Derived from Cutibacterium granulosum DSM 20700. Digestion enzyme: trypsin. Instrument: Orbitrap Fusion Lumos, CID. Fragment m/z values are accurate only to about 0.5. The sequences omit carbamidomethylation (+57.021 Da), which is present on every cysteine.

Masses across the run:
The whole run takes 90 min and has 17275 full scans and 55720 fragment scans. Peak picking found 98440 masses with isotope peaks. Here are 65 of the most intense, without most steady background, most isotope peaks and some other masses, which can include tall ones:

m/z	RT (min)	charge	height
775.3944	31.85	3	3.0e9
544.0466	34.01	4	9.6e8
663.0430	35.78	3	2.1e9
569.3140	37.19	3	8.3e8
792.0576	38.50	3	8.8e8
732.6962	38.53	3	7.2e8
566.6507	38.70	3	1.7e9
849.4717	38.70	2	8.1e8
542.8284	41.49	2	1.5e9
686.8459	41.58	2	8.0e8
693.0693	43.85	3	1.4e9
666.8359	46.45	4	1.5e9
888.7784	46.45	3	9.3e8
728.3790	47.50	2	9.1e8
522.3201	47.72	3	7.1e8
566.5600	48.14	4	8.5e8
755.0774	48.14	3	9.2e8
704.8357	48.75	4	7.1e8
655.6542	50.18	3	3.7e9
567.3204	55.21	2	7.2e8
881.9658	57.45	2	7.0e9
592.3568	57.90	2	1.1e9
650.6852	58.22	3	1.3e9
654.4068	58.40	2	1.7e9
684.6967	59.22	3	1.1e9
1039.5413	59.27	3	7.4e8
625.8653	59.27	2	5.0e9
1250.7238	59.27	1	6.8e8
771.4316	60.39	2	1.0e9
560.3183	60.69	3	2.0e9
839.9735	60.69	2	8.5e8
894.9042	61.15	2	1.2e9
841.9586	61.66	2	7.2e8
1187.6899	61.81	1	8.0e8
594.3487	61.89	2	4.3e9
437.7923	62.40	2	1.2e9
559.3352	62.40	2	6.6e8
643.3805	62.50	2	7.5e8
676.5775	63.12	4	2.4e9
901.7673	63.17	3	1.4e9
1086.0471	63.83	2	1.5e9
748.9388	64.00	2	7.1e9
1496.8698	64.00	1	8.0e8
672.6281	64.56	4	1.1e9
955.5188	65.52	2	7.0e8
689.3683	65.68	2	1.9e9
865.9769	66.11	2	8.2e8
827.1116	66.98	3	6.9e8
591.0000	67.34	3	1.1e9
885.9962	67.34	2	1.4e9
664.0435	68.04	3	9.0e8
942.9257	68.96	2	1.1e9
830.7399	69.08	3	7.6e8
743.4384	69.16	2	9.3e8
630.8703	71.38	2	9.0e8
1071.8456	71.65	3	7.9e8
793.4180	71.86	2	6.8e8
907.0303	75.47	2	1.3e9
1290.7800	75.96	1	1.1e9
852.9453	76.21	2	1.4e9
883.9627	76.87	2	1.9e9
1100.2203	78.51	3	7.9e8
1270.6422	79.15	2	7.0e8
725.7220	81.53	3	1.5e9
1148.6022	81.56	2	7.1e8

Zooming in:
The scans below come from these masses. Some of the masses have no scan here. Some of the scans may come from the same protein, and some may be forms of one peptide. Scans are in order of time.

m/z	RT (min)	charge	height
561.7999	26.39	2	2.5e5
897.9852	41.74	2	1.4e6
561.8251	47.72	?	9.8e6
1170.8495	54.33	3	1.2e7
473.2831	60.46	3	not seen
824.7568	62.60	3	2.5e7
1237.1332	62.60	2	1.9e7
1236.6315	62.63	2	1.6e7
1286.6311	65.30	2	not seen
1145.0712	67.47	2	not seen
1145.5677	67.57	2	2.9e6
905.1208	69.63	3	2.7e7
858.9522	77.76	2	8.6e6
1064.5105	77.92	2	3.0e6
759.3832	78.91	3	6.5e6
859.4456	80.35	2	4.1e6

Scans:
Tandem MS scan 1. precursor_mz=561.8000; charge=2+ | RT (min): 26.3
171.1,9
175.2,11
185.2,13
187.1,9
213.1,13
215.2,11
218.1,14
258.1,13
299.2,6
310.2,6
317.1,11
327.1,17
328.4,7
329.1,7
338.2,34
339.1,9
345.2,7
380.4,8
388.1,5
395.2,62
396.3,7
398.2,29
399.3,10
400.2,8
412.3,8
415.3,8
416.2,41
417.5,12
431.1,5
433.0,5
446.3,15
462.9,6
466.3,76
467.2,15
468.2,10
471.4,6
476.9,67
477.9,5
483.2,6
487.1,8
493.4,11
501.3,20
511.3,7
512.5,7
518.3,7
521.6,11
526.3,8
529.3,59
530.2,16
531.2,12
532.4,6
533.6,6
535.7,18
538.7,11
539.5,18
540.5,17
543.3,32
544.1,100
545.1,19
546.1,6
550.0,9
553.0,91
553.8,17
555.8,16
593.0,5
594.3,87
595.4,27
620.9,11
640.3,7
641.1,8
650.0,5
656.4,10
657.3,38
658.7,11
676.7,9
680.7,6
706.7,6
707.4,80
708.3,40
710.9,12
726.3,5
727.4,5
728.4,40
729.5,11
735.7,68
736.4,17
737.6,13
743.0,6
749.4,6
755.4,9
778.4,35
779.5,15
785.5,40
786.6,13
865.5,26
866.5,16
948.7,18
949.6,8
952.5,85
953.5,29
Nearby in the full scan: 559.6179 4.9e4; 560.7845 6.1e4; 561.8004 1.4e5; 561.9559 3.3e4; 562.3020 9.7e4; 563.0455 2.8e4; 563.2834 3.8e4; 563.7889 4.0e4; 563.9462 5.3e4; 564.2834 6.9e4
Top candidate: AVSSALQAGYR
Certainty: 0.99
Annotated peaks: 171.1 [b2]; 175.2 [y1]; 258.1 [b3]; 317.1 [a4]; 327.1 [b4-H2O]; 338.2 [y2]; 345.2 [b4]; 395.2 [y3]; 396.3 [y3 13C]; 398.2 [b5-H2O]; 399.3 [b5-H2O 13C]; 416.2 [b5]; 466.3 [y4]; 467.2 [y4 13C]; 476.9 [y9++]; 511.3 [b6-H2O]; 526.3 [y10++]; 529.3 [b6]; 530.2 [b6 13C]; 553.0 [prec-H2O++]; 594.3 [y5]; 595.4 [y5 13C]; 640.3 [b7-NH3]; 657.3 [b7]; 707.4 [y6]; 708.3 [y6 13C]; 728.4 [b8]; 729.5 [b8 13C]; 778.4 [y7]; 779.5 [y7 13C]; 785.5 [b9]; 786.6 [b9 13C]; 865.5 [y8]; 866.5 [y8 13C]; 952.5 [y9]; 953.5 [y9 13C]

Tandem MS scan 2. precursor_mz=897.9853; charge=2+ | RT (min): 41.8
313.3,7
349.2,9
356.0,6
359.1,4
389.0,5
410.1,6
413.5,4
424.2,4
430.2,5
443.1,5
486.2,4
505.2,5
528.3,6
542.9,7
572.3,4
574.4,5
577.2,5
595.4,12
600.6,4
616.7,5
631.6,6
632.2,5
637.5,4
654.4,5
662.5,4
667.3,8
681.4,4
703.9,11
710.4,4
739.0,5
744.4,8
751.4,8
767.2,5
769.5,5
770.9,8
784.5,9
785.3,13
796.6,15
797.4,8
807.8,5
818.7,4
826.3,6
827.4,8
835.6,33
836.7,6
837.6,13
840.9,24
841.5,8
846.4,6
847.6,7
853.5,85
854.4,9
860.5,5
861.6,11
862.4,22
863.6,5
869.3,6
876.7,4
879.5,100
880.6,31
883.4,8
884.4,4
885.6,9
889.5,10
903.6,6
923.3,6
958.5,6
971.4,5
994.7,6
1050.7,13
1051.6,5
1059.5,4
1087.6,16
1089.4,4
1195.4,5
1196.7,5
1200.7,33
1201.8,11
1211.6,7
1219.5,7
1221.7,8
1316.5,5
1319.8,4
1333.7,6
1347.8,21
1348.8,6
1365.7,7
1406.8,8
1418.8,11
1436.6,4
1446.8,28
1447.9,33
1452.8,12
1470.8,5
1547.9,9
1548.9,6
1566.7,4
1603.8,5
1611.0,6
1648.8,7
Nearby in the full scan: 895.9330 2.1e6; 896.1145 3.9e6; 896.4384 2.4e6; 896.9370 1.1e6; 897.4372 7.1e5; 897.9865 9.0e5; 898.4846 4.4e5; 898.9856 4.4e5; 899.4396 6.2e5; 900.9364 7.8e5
Top candidate: AIASSGISRDELFVTTK
Certainty: 0.99
Annotated peaks: 349.2 [y3]; 430.2 [b5]; 572.3 [a7]; 595.4 [y5]; 837.6 [y7]; 853.5 [y16-H2O++]; 862.4 [y16++]; 958.5 [b10]; 1087.6 [b11]; 1200.7 [b12]; 1201.8 [b12 13C]; 1319.8 [a13]; 1347.8 [b13 or y12-H2O]; 1418.8 [a14]; 1446.8 [b14]; 1452.8 [y13]; 1547.9 [b15]; 1548.9 [b15 13C]; 1611.0 [y15]; 1648.8 [b16]

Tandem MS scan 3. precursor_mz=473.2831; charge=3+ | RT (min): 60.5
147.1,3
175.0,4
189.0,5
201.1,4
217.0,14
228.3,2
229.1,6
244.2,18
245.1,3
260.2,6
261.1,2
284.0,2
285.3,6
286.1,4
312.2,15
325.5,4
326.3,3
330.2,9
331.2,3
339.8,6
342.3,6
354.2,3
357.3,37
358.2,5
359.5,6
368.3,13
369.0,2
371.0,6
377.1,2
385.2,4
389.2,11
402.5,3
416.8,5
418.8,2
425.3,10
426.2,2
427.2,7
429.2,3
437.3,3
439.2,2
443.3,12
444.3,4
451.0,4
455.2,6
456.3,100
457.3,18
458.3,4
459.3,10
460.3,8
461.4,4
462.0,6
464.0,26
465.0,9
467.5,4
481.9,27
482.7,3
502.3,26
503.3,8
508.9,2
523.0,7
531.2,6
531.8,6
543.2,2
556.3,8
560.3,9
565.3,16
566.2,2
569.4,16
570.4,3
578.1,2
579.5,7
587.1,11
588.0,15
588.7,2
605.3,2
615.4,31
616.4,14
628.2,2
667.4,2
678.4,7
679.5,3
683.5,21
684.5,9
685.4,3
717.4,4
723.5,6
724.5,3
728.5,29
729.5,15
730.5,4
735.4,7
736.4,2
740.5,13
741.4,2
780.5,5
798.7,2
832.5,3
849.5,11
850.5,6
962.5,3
Top candidate: WHLQIGNIVIPK
Certainty: 0.99
Annotated peaks: 147.1 [y1]; 244.2 [y2]; 357.3 [y3]; 358.2 [y3 13C]; 368.3 [b6++]; 425.3 [b7++]; 427.2 [y8++]; 437.3 [b3]; 456.3 [y4]; 457.3 [y4 13C]; 481.9 [b8++]; 565.3 [b4]; 566.2 [b4 13C]; 569.4 [y5]; 570.4 [y5 13C]; 588.0 [b10++]; 678.4 [b5]; 679.5 [b5 13C]; 683.5 [y6]; 684.5 [y6 13C]; 735.4 [b6]; 736.4 [b6 13C]; 740.5 [y7]; 741.4 [y7 13C]; 849.5 [b7]; 850.5 [b7 13C]; 962.5 [b8]

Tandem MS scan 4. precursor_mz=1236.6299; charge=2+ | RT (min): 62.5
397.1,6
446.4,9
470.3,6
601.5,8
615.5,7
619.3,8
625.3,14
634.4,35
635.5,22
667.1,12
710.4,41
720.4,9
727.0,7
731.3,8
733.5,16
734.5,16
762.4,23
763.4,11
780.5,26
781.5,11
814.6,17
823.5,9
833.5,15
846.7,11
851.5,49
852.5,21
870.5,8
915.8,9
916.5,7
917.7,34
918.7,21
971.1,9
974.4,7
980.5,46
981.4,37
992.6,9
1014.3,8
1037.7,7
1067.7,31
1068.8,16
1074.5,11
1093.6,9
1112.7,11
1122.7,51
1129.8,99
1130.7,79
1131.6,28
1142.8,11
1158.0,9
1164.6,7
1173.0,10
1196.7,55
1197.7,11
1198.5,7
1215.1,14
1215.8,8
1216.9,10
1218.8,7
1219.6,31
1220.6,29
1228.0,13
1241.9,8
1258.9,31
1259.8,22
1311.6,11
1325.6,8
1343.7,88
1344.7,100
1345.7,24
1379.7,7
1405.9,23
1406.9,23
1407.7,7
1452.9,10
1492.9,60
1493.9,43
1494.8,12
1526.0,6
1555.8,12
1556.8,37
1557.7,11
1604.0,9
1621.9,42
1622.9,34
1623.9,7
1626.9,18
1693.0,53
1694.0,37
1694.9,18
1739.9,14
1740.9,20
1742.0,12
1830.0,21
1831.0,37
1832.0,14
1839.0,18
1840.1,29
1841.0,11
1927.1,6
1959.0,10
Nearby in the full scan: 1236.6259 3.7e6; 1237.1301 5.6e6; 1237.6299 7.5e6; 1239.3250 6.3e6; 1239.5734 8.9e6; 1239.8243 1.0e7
Top candidate: TGELLEHAESFEPDAIVSTTVVK
Certainty: 0.99
Annotated peaks: 446.4 [y4]; 615.5 [a6]; 634.4 [y6]; 733.5 [y7]; 762.4 [b7-H2O]; 763.4 [b7-H2O 13C]; 780.5 [b7]; 781.5 [b7 13C]; 823.5 [a8]; 833.5 [b8-H2O]; 846.7 [y8]; 851.5 [b8]; 852.5 [b8 13C]; 870.5 [b16++]; 915.8 [y17++]; 917.7 [y9]; 918.7 [y9 13C]; 980.5 [b9]; 1014.3 [b19++]; 1067.7 [b10]; 1068.8 [b10 13C]; 1112.7 [y11-NH3]; 1129.8 [y11]; 1130.7 [y11 13C]; 1196.7 [b11-H2O]; 1197.7 [b11-H2O 13C]; 1228.0 [prec-H2O++]; 1241.9 [y12-NH3]; 1258.9 [y12]; 1259.8 [y12 13C]; 1325.6 [b12-H2O]; 1343.7 [b12]; 1405.9 [y13]; 1406.9 [y13 13C]; 1492.9 [y14]; 1493.9 [y14 13C]; 1555.8 [b14]; 1621.9 [y15]; 1622.9 [y15 13C]; 1626.9 [b15]; 1693.0 [y16]; 1694.0 [y16 13C]; 1739.9 [b16]; 1830.0 [y17]; 1839.0 [b17]; 1959.0 [y18]

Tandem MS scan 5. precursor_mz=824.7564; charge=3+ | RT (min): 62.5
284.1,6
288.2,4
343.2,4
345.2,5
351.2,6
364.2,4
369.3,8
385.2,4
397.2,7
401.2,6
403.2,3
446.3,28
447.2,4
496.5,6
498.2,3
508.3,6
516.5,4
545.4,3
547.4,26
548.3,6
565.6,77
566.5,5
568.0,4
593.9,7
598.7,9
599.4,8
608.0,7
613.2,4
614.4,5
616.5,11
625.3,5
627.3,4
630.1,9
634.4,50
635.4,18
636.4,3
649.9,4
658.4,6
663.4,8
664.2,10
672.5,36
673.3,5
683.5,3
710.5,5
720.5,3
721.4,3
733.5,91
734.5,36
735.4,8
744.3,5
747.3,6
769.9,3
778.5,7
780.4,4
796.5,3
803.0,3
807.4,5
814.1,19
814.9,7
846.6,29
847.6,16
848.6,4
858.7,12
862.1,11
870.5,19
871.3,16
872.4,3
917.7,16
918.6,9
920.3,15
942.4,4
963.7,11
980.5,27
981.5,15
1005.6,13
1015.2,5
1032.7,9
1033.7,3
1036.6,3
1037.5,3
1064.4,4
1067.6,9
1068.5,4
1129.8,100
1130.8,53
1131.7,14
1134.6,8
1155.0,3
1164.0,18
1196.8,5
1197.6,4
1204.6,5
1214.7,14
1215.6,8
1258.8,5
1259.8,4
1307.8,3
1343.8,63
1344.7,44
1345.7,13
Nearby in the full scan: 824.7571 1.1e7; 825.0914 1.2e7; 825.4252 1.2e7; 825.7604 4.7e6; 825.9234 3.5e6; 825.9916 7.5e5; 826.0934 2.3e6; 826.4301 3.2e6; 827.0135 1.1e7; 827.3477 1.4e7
Same neutral mass as scan 4, at another charge and at about the same time. Recurring here: that scan's b16++, y4, y6, y7, y8, y9, y11 and y12.
Top candidate: TGELLEHAESFEPDAIVSTTVVK
Certainty: 0.99
Annotated peaks: 288.2 [b3]; 401.2 [b4]; 446.3 [y4]; 447.2 [y4 13C]; 547.4 [y5]; 548.3 [y5 13C]; 565.6 [y11++]; 608.0 [b11++]; 616.5 [y6-H2O]; 625.3 [b6-H2O]; 630.1 [y12++]; 634.4 [y6]; 635.4 [y6 13C]; 663.4 [b12-H2O++]; 672.5 [b12++]; 733.5 [y7]; 734.5 [y7 13C]; 778.5 [b14++]; 780.4 [b7]; 814.1 [b15++]; 846.6 [y8]; 847.6 [y8 13C]; 870.5 [b16++]; 917.7 [y9]; 918.6 [y9 13C]; 920.3 [b17++]; 963.7 [b18++]; 980.5 [b9]; 981.5 [b9 13C]; 1032.7 [y10]; 1033.7 [y10 13C]; 1036.6 [y19++]; 1067.6 [b10]; 1068.5 [b10 13C]; 1129.8 [y11]; 1130.8 [y11 13C]; 1164.0 [b22++]; 1214.7 [b11]; 1215.6 [b11 13C]; 1258.8 [y12]; 1259.8 [y12 13C]; 1343.8 [b12]; 1344.7 [b12 13C]

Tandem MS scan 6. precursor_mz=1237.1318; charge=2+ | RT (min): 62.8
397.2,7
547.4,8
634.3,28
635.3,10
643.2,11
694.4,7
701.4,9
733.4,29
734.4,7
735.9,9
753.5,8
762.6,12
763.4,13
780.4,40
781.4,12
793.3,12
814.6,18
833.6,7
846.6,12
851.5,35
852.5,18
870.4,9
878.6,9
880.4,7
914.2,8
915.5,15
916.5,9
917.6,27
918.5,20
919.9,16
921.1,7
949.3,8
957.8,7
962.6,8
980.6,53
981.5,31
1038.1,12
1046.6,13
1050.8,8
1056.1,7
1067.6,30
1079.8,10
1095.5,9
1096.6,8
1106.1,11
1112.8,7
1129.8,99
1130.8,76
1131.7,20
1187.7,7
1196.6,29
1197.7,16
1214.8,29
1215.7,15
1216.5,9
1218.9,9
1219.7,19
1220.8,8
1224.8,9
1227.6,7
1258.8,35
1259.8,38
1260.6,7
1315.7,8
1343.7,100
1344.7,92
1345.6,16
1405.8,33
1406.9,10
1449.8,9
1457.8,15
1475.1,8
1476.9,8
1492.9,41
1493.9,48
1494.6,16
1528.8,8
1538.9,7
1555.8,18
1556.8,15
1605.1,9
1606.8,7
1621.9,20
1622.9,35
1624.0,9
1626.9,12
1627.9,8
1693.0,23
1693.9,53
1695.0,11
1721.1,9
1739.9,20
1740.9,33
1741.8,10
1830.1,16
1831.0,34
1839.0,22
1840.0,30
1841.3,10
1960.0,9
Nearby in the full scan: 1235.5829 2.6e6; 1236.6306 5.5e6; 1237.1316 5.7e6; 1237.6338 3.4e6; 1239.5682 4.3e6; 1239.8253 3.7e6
Top candidate: TGELLEHAESFEPDAIVSTTVVK picked at isotope +1
Certainty: 0.99
Annotated peaks: 547.4 [y5]; 634.3 [y6]; 635.3 [y6 13C]; 694.4 [y13-H2O++]; 733.4 [y7]; 734.4 [y7 13C]; 780.4 [b7]; 781.4 [b7 13C]; 833.6 [b8-H2O]; 846.6 [y8]; 851.5 [b8]; 852.5 [b8 13C]; 915.5 [y17++]; 917.6 [y9]; 918.5 [y9 13C]; 962.6 [b9-H2O]; 980.6 [b9]; 981.5 [b9 13C]; 1067.6 [b10]; 1112.8 [y11-NH3]; 1129.8 [y11]; 1130.8 [y11 13C]; 1196.6 [b11-H2O]; 1197.7 [b11-H2O 13C]; 1227.6 [prec-H2O++]; 1258.8 [y12]; 1315.7 [a12]; 1343.7 [b12]; 1344.7 [b12 13C]; 1405.8 [y13]; 1406.9 [y13 13C]; 1492.9 [y14]; 1555.8 [b14]; 1556.8 [b14 13C]; 1621.9 [y15]; 1626.9 [b15]; 1627.9 [b15 13C]; 1693.0 [y16]; 1739.9 [b16]; 1830.1 [y17]; 1839.0 [b17]; 1840.0 [b17 13C]

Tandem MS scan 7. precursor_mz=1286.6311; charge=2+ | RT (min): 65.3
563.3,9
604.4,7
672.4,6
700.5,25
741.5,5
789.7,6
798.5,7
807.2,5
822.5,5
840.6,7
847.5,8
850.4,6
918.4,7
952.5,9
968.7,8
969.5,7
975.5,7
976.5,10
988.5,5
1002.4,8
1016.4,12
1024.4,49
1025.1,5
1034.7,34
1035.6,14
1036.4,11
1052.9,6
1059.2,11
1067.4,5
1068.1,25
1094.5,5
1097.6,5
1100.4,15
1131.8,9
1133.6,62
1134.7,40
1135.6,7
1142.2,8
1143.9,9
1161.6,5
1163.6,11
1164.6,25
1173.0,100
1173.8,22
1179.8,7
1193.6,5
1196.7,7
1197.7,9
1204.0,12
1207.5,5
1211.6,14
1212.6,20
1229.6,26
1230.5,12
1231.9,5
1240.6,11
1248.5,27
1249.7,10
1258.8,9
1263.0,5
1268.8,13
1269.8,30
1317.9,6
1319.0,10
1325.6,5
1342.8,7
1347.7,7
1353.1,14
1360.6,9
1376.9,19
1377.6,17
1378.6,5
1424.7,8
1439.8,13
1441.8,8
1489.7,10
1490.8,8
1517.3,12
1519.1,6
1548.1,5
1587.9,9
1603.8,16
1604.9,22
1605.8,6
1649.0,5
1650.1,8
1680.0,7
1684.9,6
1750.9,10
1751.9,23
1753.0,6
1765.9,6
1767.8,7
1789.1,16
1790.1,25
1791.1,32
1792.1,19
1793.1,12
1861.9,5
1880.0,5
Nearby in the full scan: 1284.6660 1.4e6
Top candidate: DIPLSPAQFNIQDGTGAFHTMSPK
Certainty: 0.99
Annotated peaks: 563.3 [y5]; 700.5 [y6]; 822.5 [b8]; 847.5 [y7]; 918.4 [y8]; 952.5 [b9-NH3]; 975.5 [y9]; 1024.4 [y19++]; 1133.6 [y11]; 1134.7 [y11 13C]; 1173.0 [y22++]; 1179.8 [b11-NH3]; 1196.7 [b11]; 1248.5 [y12]; 1376.9 [y13]; 1439.8 [b13]; 1489.7 [y14]; 1490.8 [y14 13C]; 1603.8 [y15]; 1750.9 [y16]; 1861.9 [y17-NH3]

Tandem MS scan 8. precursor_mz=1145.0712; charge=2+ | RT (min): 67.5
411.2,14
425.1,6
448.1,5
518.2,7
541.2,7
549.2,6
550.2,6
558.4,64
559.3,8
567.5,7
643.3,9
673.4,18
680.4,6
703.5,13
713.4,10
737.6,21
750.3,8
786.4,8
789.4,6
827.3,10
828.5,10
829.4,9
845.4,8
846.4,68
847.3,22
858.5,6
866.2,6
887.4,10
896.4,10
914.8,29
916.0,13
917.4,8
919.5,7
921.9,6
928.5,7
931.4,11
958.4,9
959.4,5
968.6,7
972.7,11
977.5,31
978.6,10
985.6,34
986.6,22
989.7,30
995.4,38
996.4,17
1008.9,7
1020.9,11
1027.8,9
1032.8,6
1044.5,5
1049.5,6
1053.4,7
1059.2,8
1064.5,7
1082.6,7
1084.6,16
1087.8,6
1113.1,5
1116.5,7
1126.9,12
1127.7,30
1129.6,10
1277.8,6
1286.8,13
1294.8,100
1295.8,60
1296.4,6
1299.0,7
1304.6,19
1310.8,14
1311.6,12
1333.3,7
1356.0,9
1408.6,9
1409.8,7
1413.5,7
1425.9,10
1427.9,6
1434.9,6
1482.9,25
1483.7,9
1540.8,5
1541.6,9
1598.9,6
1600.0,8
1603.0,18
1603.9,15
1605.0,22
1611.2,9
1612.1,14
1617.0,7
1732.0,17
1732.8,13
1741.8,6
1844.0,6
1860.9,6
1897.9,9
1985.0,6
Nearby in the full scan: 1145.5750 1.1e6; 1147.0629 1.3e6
Top candidate: EPAMSYQGMPLVAQLDPGVSAK
Certainty: 0.99
Annotated peaks: 411.2 [b4-H2O]; 558.4 [y6]; 559.3 [y6 13C]; 673.4 [y7]; 713.4 [y14++]; 786.4 [y8]; 789.4 [b7-H2O]; 846.4 [b8-H2O]; 968.6 [y10-NH3]; 977.5 [b9-H2O]; 978.6 [b9-H2O 13C]; 985.6 [y10]; 986.6 [y10 13C]; 995.4 [b9]; 996.4 [b9 13C]; 1064.5 [a10]; 1084.6 [y11]; 1277.8 [y13-NH3]; 1294.8 [y13]; 1295.8 [y13 13C]; 1304.6 [b12]; 1425.9 [y14]; 1482.9 [y15]; 1483.7 [y15 13C]; 1598.9 [b15-H2O]; 1732.0 [b16]; 1732.8 [b16 13C]; 1844.0 [y18-NH3]; 1860.9 [y18]; 1985.0 [b19]

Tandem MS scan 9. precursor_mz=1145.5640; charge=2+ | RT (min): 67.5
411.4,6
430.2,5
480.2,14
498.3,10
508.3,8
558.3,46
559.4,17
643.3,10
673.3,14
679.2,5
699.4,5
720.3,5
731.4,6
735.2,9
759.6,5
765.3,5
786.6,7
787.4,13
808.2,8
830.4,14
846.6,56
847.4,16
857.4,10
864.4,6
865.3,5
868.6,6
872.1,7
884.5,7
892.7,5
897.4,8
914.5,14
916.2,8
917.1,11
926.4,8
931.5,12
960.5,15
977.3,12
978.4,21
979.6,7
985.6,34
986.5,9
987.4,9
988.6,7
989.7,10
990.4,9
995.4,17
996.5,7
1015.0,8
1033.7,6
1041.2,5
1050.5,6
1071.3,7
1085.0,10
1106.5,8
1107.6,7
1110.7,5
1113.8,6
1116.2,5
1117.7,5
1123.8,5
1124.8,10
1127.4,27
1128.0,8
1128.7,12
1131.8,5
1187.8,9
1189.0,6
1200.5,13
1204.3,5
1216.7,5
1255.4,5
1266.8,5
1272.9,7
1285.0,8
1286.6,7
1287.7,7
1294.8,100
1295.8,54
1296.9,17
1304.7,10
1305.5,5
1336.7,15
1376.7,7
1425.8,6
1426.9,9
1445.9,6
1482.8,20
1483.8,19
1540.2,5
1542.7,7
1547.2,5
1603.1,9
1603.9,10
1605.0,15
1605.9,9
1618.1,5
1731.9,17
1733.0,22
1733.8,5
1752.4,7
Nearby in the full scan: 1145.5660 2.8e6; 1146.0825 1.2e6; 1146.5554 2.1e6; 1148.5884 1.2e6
Top candidate: EPAMSYQGMPLVAQLDPGVSAK picked at isotope +1
Certainty: 0.75
Also possible: EPAMSYQ(+0.98)GMPLVAQLDPGVSAK (confidence 0.10)
Annotated peaks under the best match: 498.3 [b5-H2O]; 558.3 [y6]; 559.4 [y6 13C]; 673.3 [y7]; 679.2 [b6]; 786.6 [y8]; 864.4 [b8]; 897.4 [y9-NH3]; 914.5 [y9]; 977.3 [b9-H2O]; 978.4 [b9-NH3]; 979.6 [b9-NH3 13C]; 985.6 [y10]; 986.5 [y10 13C]; 995.4 [b9]; 1286.6 [b12-H2O]; 1294.8 [y13]; 1295.8 [y13 13C]; 1304.7 [b12]; 1305.5 [b12 13C]; 1425.8 [y14]; 1482.8 [y15]; 1483.8 [y15 13C]; 1731.9 [b16]; 1733.0 [b16 13C]

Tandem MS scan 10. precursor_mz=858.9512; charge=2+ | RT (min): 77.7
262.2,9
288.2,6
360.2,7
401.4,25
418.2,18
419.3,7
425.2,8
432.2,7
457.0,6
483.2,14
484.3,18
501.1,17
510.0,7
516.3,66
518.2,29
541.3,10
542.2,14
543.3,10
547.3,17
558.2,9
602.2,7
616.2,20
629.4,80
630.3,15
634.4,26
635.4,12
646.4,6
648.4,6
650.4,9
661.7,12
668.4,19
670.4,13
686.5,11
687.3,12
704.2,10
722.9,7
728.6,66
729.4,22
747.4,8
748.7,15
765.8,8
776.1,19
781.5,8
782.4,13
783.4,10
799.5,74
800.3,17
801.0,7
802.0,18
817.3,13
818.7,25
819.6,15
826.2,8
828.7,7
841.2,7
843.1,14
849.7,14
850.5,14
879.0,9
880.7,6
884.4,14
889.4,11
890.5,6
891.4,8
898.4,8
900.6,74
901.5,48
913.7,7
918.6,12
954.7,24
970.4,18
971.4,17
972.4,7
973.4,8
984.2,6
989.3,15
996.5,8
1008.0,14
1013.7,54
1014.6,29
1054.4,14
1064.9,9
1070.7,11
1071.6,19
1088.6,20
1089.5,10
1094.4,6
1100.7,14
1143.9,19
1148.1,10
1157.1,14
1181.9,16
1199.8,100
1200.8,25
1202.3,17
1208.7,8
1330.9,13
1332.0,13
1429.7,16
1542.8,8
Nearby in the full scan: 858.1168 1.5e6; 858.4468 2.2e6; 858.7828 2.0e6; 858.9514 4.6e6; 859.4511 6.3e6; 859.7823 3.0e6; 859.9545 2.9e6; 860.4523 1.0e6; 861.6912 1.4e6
Top candidate: GTNNMGELTAVLDLLR
Certainty: 0.99
Annotated peaks: 288.2 [y2]; 401.4 [y3]; 501.1 [b5-NH3]; 516.3 [y4]; 518.2 [b5]; 547.3 [a6]; 558.2 [b6-NH3]; 629.4 [y5]; 630.3 [y5 13C]; 687.3 [b7-NH3]; 722.9 [y13++]; 728.6 [y6]; 729.4 [y6 13C]; 781.5 [y7-H2O]; 799.5 [y7]; 817.3 [b8]; 900.6 [y8]; 901.5 [y8 13C]; 918.6 [b9]; 1013.7 [y9]; 1014.6 [y9 13C]; 1071.6 [b11-NH3]; 1088.6 [b11]; 1089.5 [b11 13C]; 1199.8 [y11]; 1200.8 [y11 13C]; 1330.9 [y12]; 1332.0 [y12 13C]; 1429.7 [b14]; 1542.8 [b15]

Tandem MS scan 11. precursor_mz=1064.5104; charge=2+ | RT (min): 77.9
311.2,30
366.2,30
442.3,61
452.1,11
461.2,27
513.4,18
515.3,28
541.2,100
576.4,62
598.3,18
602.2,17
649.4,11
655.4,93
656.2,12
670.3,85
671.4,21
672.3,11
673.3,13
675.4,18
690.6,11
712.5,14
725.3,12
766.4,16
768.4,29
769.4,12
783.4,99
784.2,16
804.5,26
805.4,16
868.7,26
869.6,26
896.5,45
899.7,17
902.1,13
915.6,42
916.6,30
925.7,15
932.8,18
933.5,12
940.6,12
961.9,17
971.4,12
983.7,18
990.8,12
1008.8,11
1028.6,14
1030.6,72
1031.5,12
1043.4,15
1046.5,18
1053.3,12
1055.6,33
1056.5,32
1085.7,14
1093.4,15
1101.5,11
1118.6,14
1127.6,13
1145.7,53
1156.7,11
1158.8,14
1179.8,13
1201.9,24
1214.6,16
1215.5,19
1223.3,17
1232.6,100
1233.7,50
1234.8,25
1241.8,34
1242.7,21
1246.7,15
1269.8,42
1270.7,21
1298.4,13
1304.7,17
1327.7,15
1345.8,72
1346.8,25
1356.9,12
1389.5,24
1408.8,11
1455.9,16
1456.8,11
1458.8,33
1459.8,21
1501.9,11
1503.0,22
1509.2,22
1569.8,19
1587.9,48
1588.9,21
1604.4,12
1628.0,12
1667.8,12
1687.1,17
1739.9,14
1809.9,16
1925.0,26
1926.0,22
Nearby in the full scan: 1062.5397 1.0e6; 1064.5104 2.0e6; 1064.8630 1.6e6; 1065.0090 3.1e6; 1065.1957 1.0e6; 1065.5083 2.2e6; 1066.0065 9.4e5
Top candidate: (-17.03)-QQAMVELLSDDFIGHAADGK
Certainty: 0.99
Annotated peaks: 311.2 [b3]; 442.3 [b4]; 461.2 [y5]; 513.4 [a5]; 541.2 [b5]; 598.3 [y6]; 655.4 [y7]; 656.2 [y7 13C]; 670.3 [b6]; 671.4 [b6 13C]; 766.4 [b7-NH3]; 768.4 [y8]; 769.4 [y8 13C]; 783.4 [b7]; 784.2 [b7 13C]; 896.5 [b8]; 915.6 [y9]; 916.6 [y9 13C]; 983.7 [b9]; 1030.6 [y10]; 1031.5 [y10 13C]; 1055.6 [prec-H2O++]; 1127.6 [y11-H2O]; 1145.7 [y11]; 1214.6 [y12-H2O]; 1232.6 [y12]; 1233.7 [y12 13C]; 1345.8 [y13]; 1346.8 [y13 13C]; 1458.8 [y14]; 1459.8 [y14 13C]; 1587.9 [y15]; 1588.9 [y15 13C]; 1667.8 [b15]; 1809.9 [b17]; 1925.0 [b18]; 1926.0 [b18 13C]

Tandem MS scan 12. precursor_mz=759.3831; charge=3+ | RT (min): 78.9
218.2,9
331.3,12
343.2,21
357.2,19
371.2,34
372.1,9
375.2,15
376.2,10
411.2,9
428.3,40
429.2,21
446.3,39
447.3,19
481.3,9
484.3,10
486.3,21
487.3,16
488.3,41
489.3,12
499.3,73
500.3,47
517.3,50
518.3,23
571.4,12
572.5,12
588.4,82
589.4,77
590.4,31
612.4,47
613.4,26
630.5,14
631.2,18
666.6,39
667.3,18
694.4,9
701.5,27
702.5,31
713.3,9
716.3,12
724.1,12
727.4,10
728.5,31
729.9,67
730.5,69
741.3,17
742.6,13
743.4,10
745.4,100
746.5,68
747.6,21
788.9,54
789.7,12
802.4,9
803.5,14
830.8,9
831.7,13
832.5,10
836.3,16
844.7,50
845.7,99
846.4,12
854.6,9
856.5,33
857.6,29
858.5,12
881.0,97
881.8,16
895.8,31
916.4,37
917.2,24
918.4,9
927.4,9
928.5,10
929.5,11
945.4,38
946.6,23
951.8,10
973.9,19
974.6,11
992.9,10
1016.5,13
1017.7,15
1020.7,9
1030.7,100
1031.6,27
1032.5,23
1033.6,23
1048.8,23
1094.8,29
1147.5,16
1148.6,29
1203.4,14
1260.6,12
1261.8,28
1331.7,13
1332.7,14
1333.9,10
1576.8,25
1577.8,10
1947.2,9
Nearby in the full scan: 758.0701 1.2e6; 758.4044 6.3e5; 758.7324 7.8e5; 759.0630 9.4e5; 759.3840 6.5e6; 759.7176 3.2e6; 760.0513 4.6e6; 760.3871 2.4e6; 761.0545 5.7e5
Top candidate: GVAFLTGVGDDDLADEIAADLKA
Certainty: 0.99
Annotated peaks: 218.2 [y2]; 331.3 [y3]; 357.2 [b4-H2O]; 375.2 [b4]; 428.3 [y4-H2O]; 446.3 [y4]; 488.3 [b5]; 489.3 [b5 13C]; 499.3 [y5-H2O]; 517.3 [y5]; 518.3 [y5 13C]; 571.4 [b6-H2O or y6-NH3]; 588.4 [y6]; 666.6 [b14++]; 701.5 [y7]; 724.1 [b15++]; 727.4 [b8-H2O]; 745.4 [b8]; 802.4 [b9]; 844.7 [y17++ or b17++]; 916.4 [b19++]; 928.5 [y9-NH3]; 945.4 [y9]; 946.6 [y9 13C]; 951.8 [y19++]; 1016.5 [y10]; 1147.5 [b12]; 1260.6 [b13]; 1331.7 [b14]

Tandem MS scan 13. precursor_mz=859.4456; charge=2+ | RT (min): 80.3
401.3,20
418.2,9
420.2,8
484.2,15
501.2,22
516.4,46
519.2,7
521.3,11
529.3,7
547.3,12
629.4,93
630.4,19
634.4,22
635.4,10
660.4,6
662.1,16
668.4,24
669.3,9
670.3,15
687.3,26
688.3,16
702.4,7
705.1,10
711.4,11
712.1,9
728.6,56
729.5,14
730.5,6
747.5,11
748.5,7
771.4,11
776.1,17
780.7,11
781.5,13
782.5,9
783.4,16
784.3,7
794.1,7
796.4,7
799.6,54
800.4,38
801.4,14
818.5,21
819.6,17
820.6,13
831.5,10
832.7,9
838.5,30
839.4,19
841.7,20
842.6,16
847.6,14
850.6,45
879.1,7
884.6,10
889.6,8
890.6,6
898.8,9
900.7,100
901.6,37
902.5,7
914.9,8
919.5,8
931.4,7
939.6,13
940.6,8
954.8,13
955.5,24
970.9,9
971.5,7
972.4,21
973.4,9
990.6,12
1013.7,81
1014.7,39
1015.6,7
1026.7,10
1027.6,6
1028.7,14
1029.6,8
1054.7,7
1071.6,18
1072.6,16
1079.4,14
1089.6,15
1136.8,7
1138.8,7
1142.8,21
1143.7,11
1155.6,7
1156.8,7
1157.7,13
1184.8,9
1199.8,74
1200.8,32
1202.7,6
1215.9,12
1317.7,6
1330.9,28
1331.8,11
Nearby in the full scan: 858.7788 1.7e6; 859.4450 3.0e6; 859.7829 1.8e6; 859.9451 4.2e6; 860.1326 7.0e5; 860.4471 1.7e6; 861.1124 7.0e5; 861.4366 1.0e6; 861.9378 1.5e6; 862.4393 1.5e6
Against scan 10, this peptide measures about 0.99 Da heavier. Shared peaks include that scan's y4, y5, y6, y7, y8, y9, y11 and y12.
Top candidate: GTNN(+0.98)MGELTAVLDLLR
Certainty: 0.60
Also possible: GTN(+0.98)NMGELTAVLDLLR (confidence 0.35)
Annotated peaks under the best match: 401.3 [y3]; 501.2 [b5-H2O]; 516.4 [y4]; 519.2 [b5]; 629.4 [y5]; 630.4 [y5 13C]; 687.3 [b7-H2O]; 728.6 [y6]; 729.5 [y6 13C]; 780.7 [y14++]; 799.6 [y7]; 818.5 [b8]; 850.6 [prec-H2O++]; 900.7 [y8]; 901.6 [y8 13C]; 919.5 [b9]; 972.4 [b10-H2O]; 990.6 [b10]; 1013.7 [y9]; 1014.7 [y9 13C]; 1071.6 [b11-H2O]; 1089.6 [b11]; 1142.8 [y10]; 1143.7 [y10 13C]; 1199.8 [y11]; 1200.8 [y11 13C]; 1202.7 [b12]; 1317.7 [b13]; 1330.9 [y12]; 1331.8 [y12 13C]

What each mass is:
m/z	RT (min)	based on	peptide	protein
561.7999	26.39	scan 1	AVSSALQAGYR	Oxidoreductase (A0A9X5LTN0)
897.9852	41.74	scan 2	AIASSGISRDELFVTTK	Oxidoreductase (A0A9X5LTN0)
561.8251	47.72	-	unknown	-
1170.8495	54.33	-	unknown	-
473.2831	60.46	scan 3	WHLQIGNIVIPK	Oxidoreductase (A0A9X5LTN0)
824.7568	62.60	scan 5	TGELLEHAESFEPDAIVSTTVVK	PTS system, Lactose/Cellobiose specific IIB subunit (U1GFL9)
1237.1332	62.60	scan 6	TGELLEHAESFEPDAIVSTTVVK picked at isotope +1	PTS system, Lactose/Cellobiose specific IIB subunit (U1GFL9)
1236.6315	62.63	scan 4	TGELLEHAESFEPDAIVSTTVVK	PTS system, Lactose/Cellobiose specific IIB subunit (U1GFL9)
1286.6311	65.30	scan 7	DIPLSPAQFNIQDGTGAFHTMSPK	Lipoprotein (U1GHB6)
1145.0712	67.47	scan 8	EPAMSYQGMPLVAQLDPGVSAK	Lipoprotein (U1GHB6)
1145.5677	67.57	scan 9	EPAMSYQGMPLVAQLDPGVSAK picked at isotope +1 (uncertain)	Lipoprotein (U1GHB6)
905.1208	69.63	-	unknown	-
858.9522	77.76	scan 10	GTNNMGELTAVLDLLR	rnhA
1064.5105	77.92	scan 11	(-17.03)-QQAMVELLSDDFIGHAADGK	rnhA
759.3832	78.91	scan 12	GVAFLTGVGDDDLADEIAADLKA	PTS system, Lactose/Cellobiose specific IIB subunit (U1GFL9)
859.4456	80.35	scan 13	GTNN(+0.98)MGELTAVLDLLR (site uncertain)	rnhA

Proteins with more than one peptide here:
- Scans 1, 2 and 3: 3 peptides of Oxidoreductase (L860_06555, A0A9X5LTN0). These scans cover residues 32-42, 59-75 and 218-229 of its 273 residues.
- Scans 4, 5, 6 and 12: 2 peptides of PTS system, Lactose/Cellobiose specific IIB subunit (H641_04663, U1GFL9). These scans cover residues 42-64 and 75-97 of its 97 residues.
- Scans 7, 8 and 9: 2 peptides of Lipoprotein (H641_06348, U1GHB6). These scans cover residues 66-87 and 121-144 of its 193 residues.
- Scans 10, 11 and 13: 2 peptides of Ribonuclease H (rnhA, U1GGU4). These scans cover residues 36-51 and 257-276 of its 351 residues.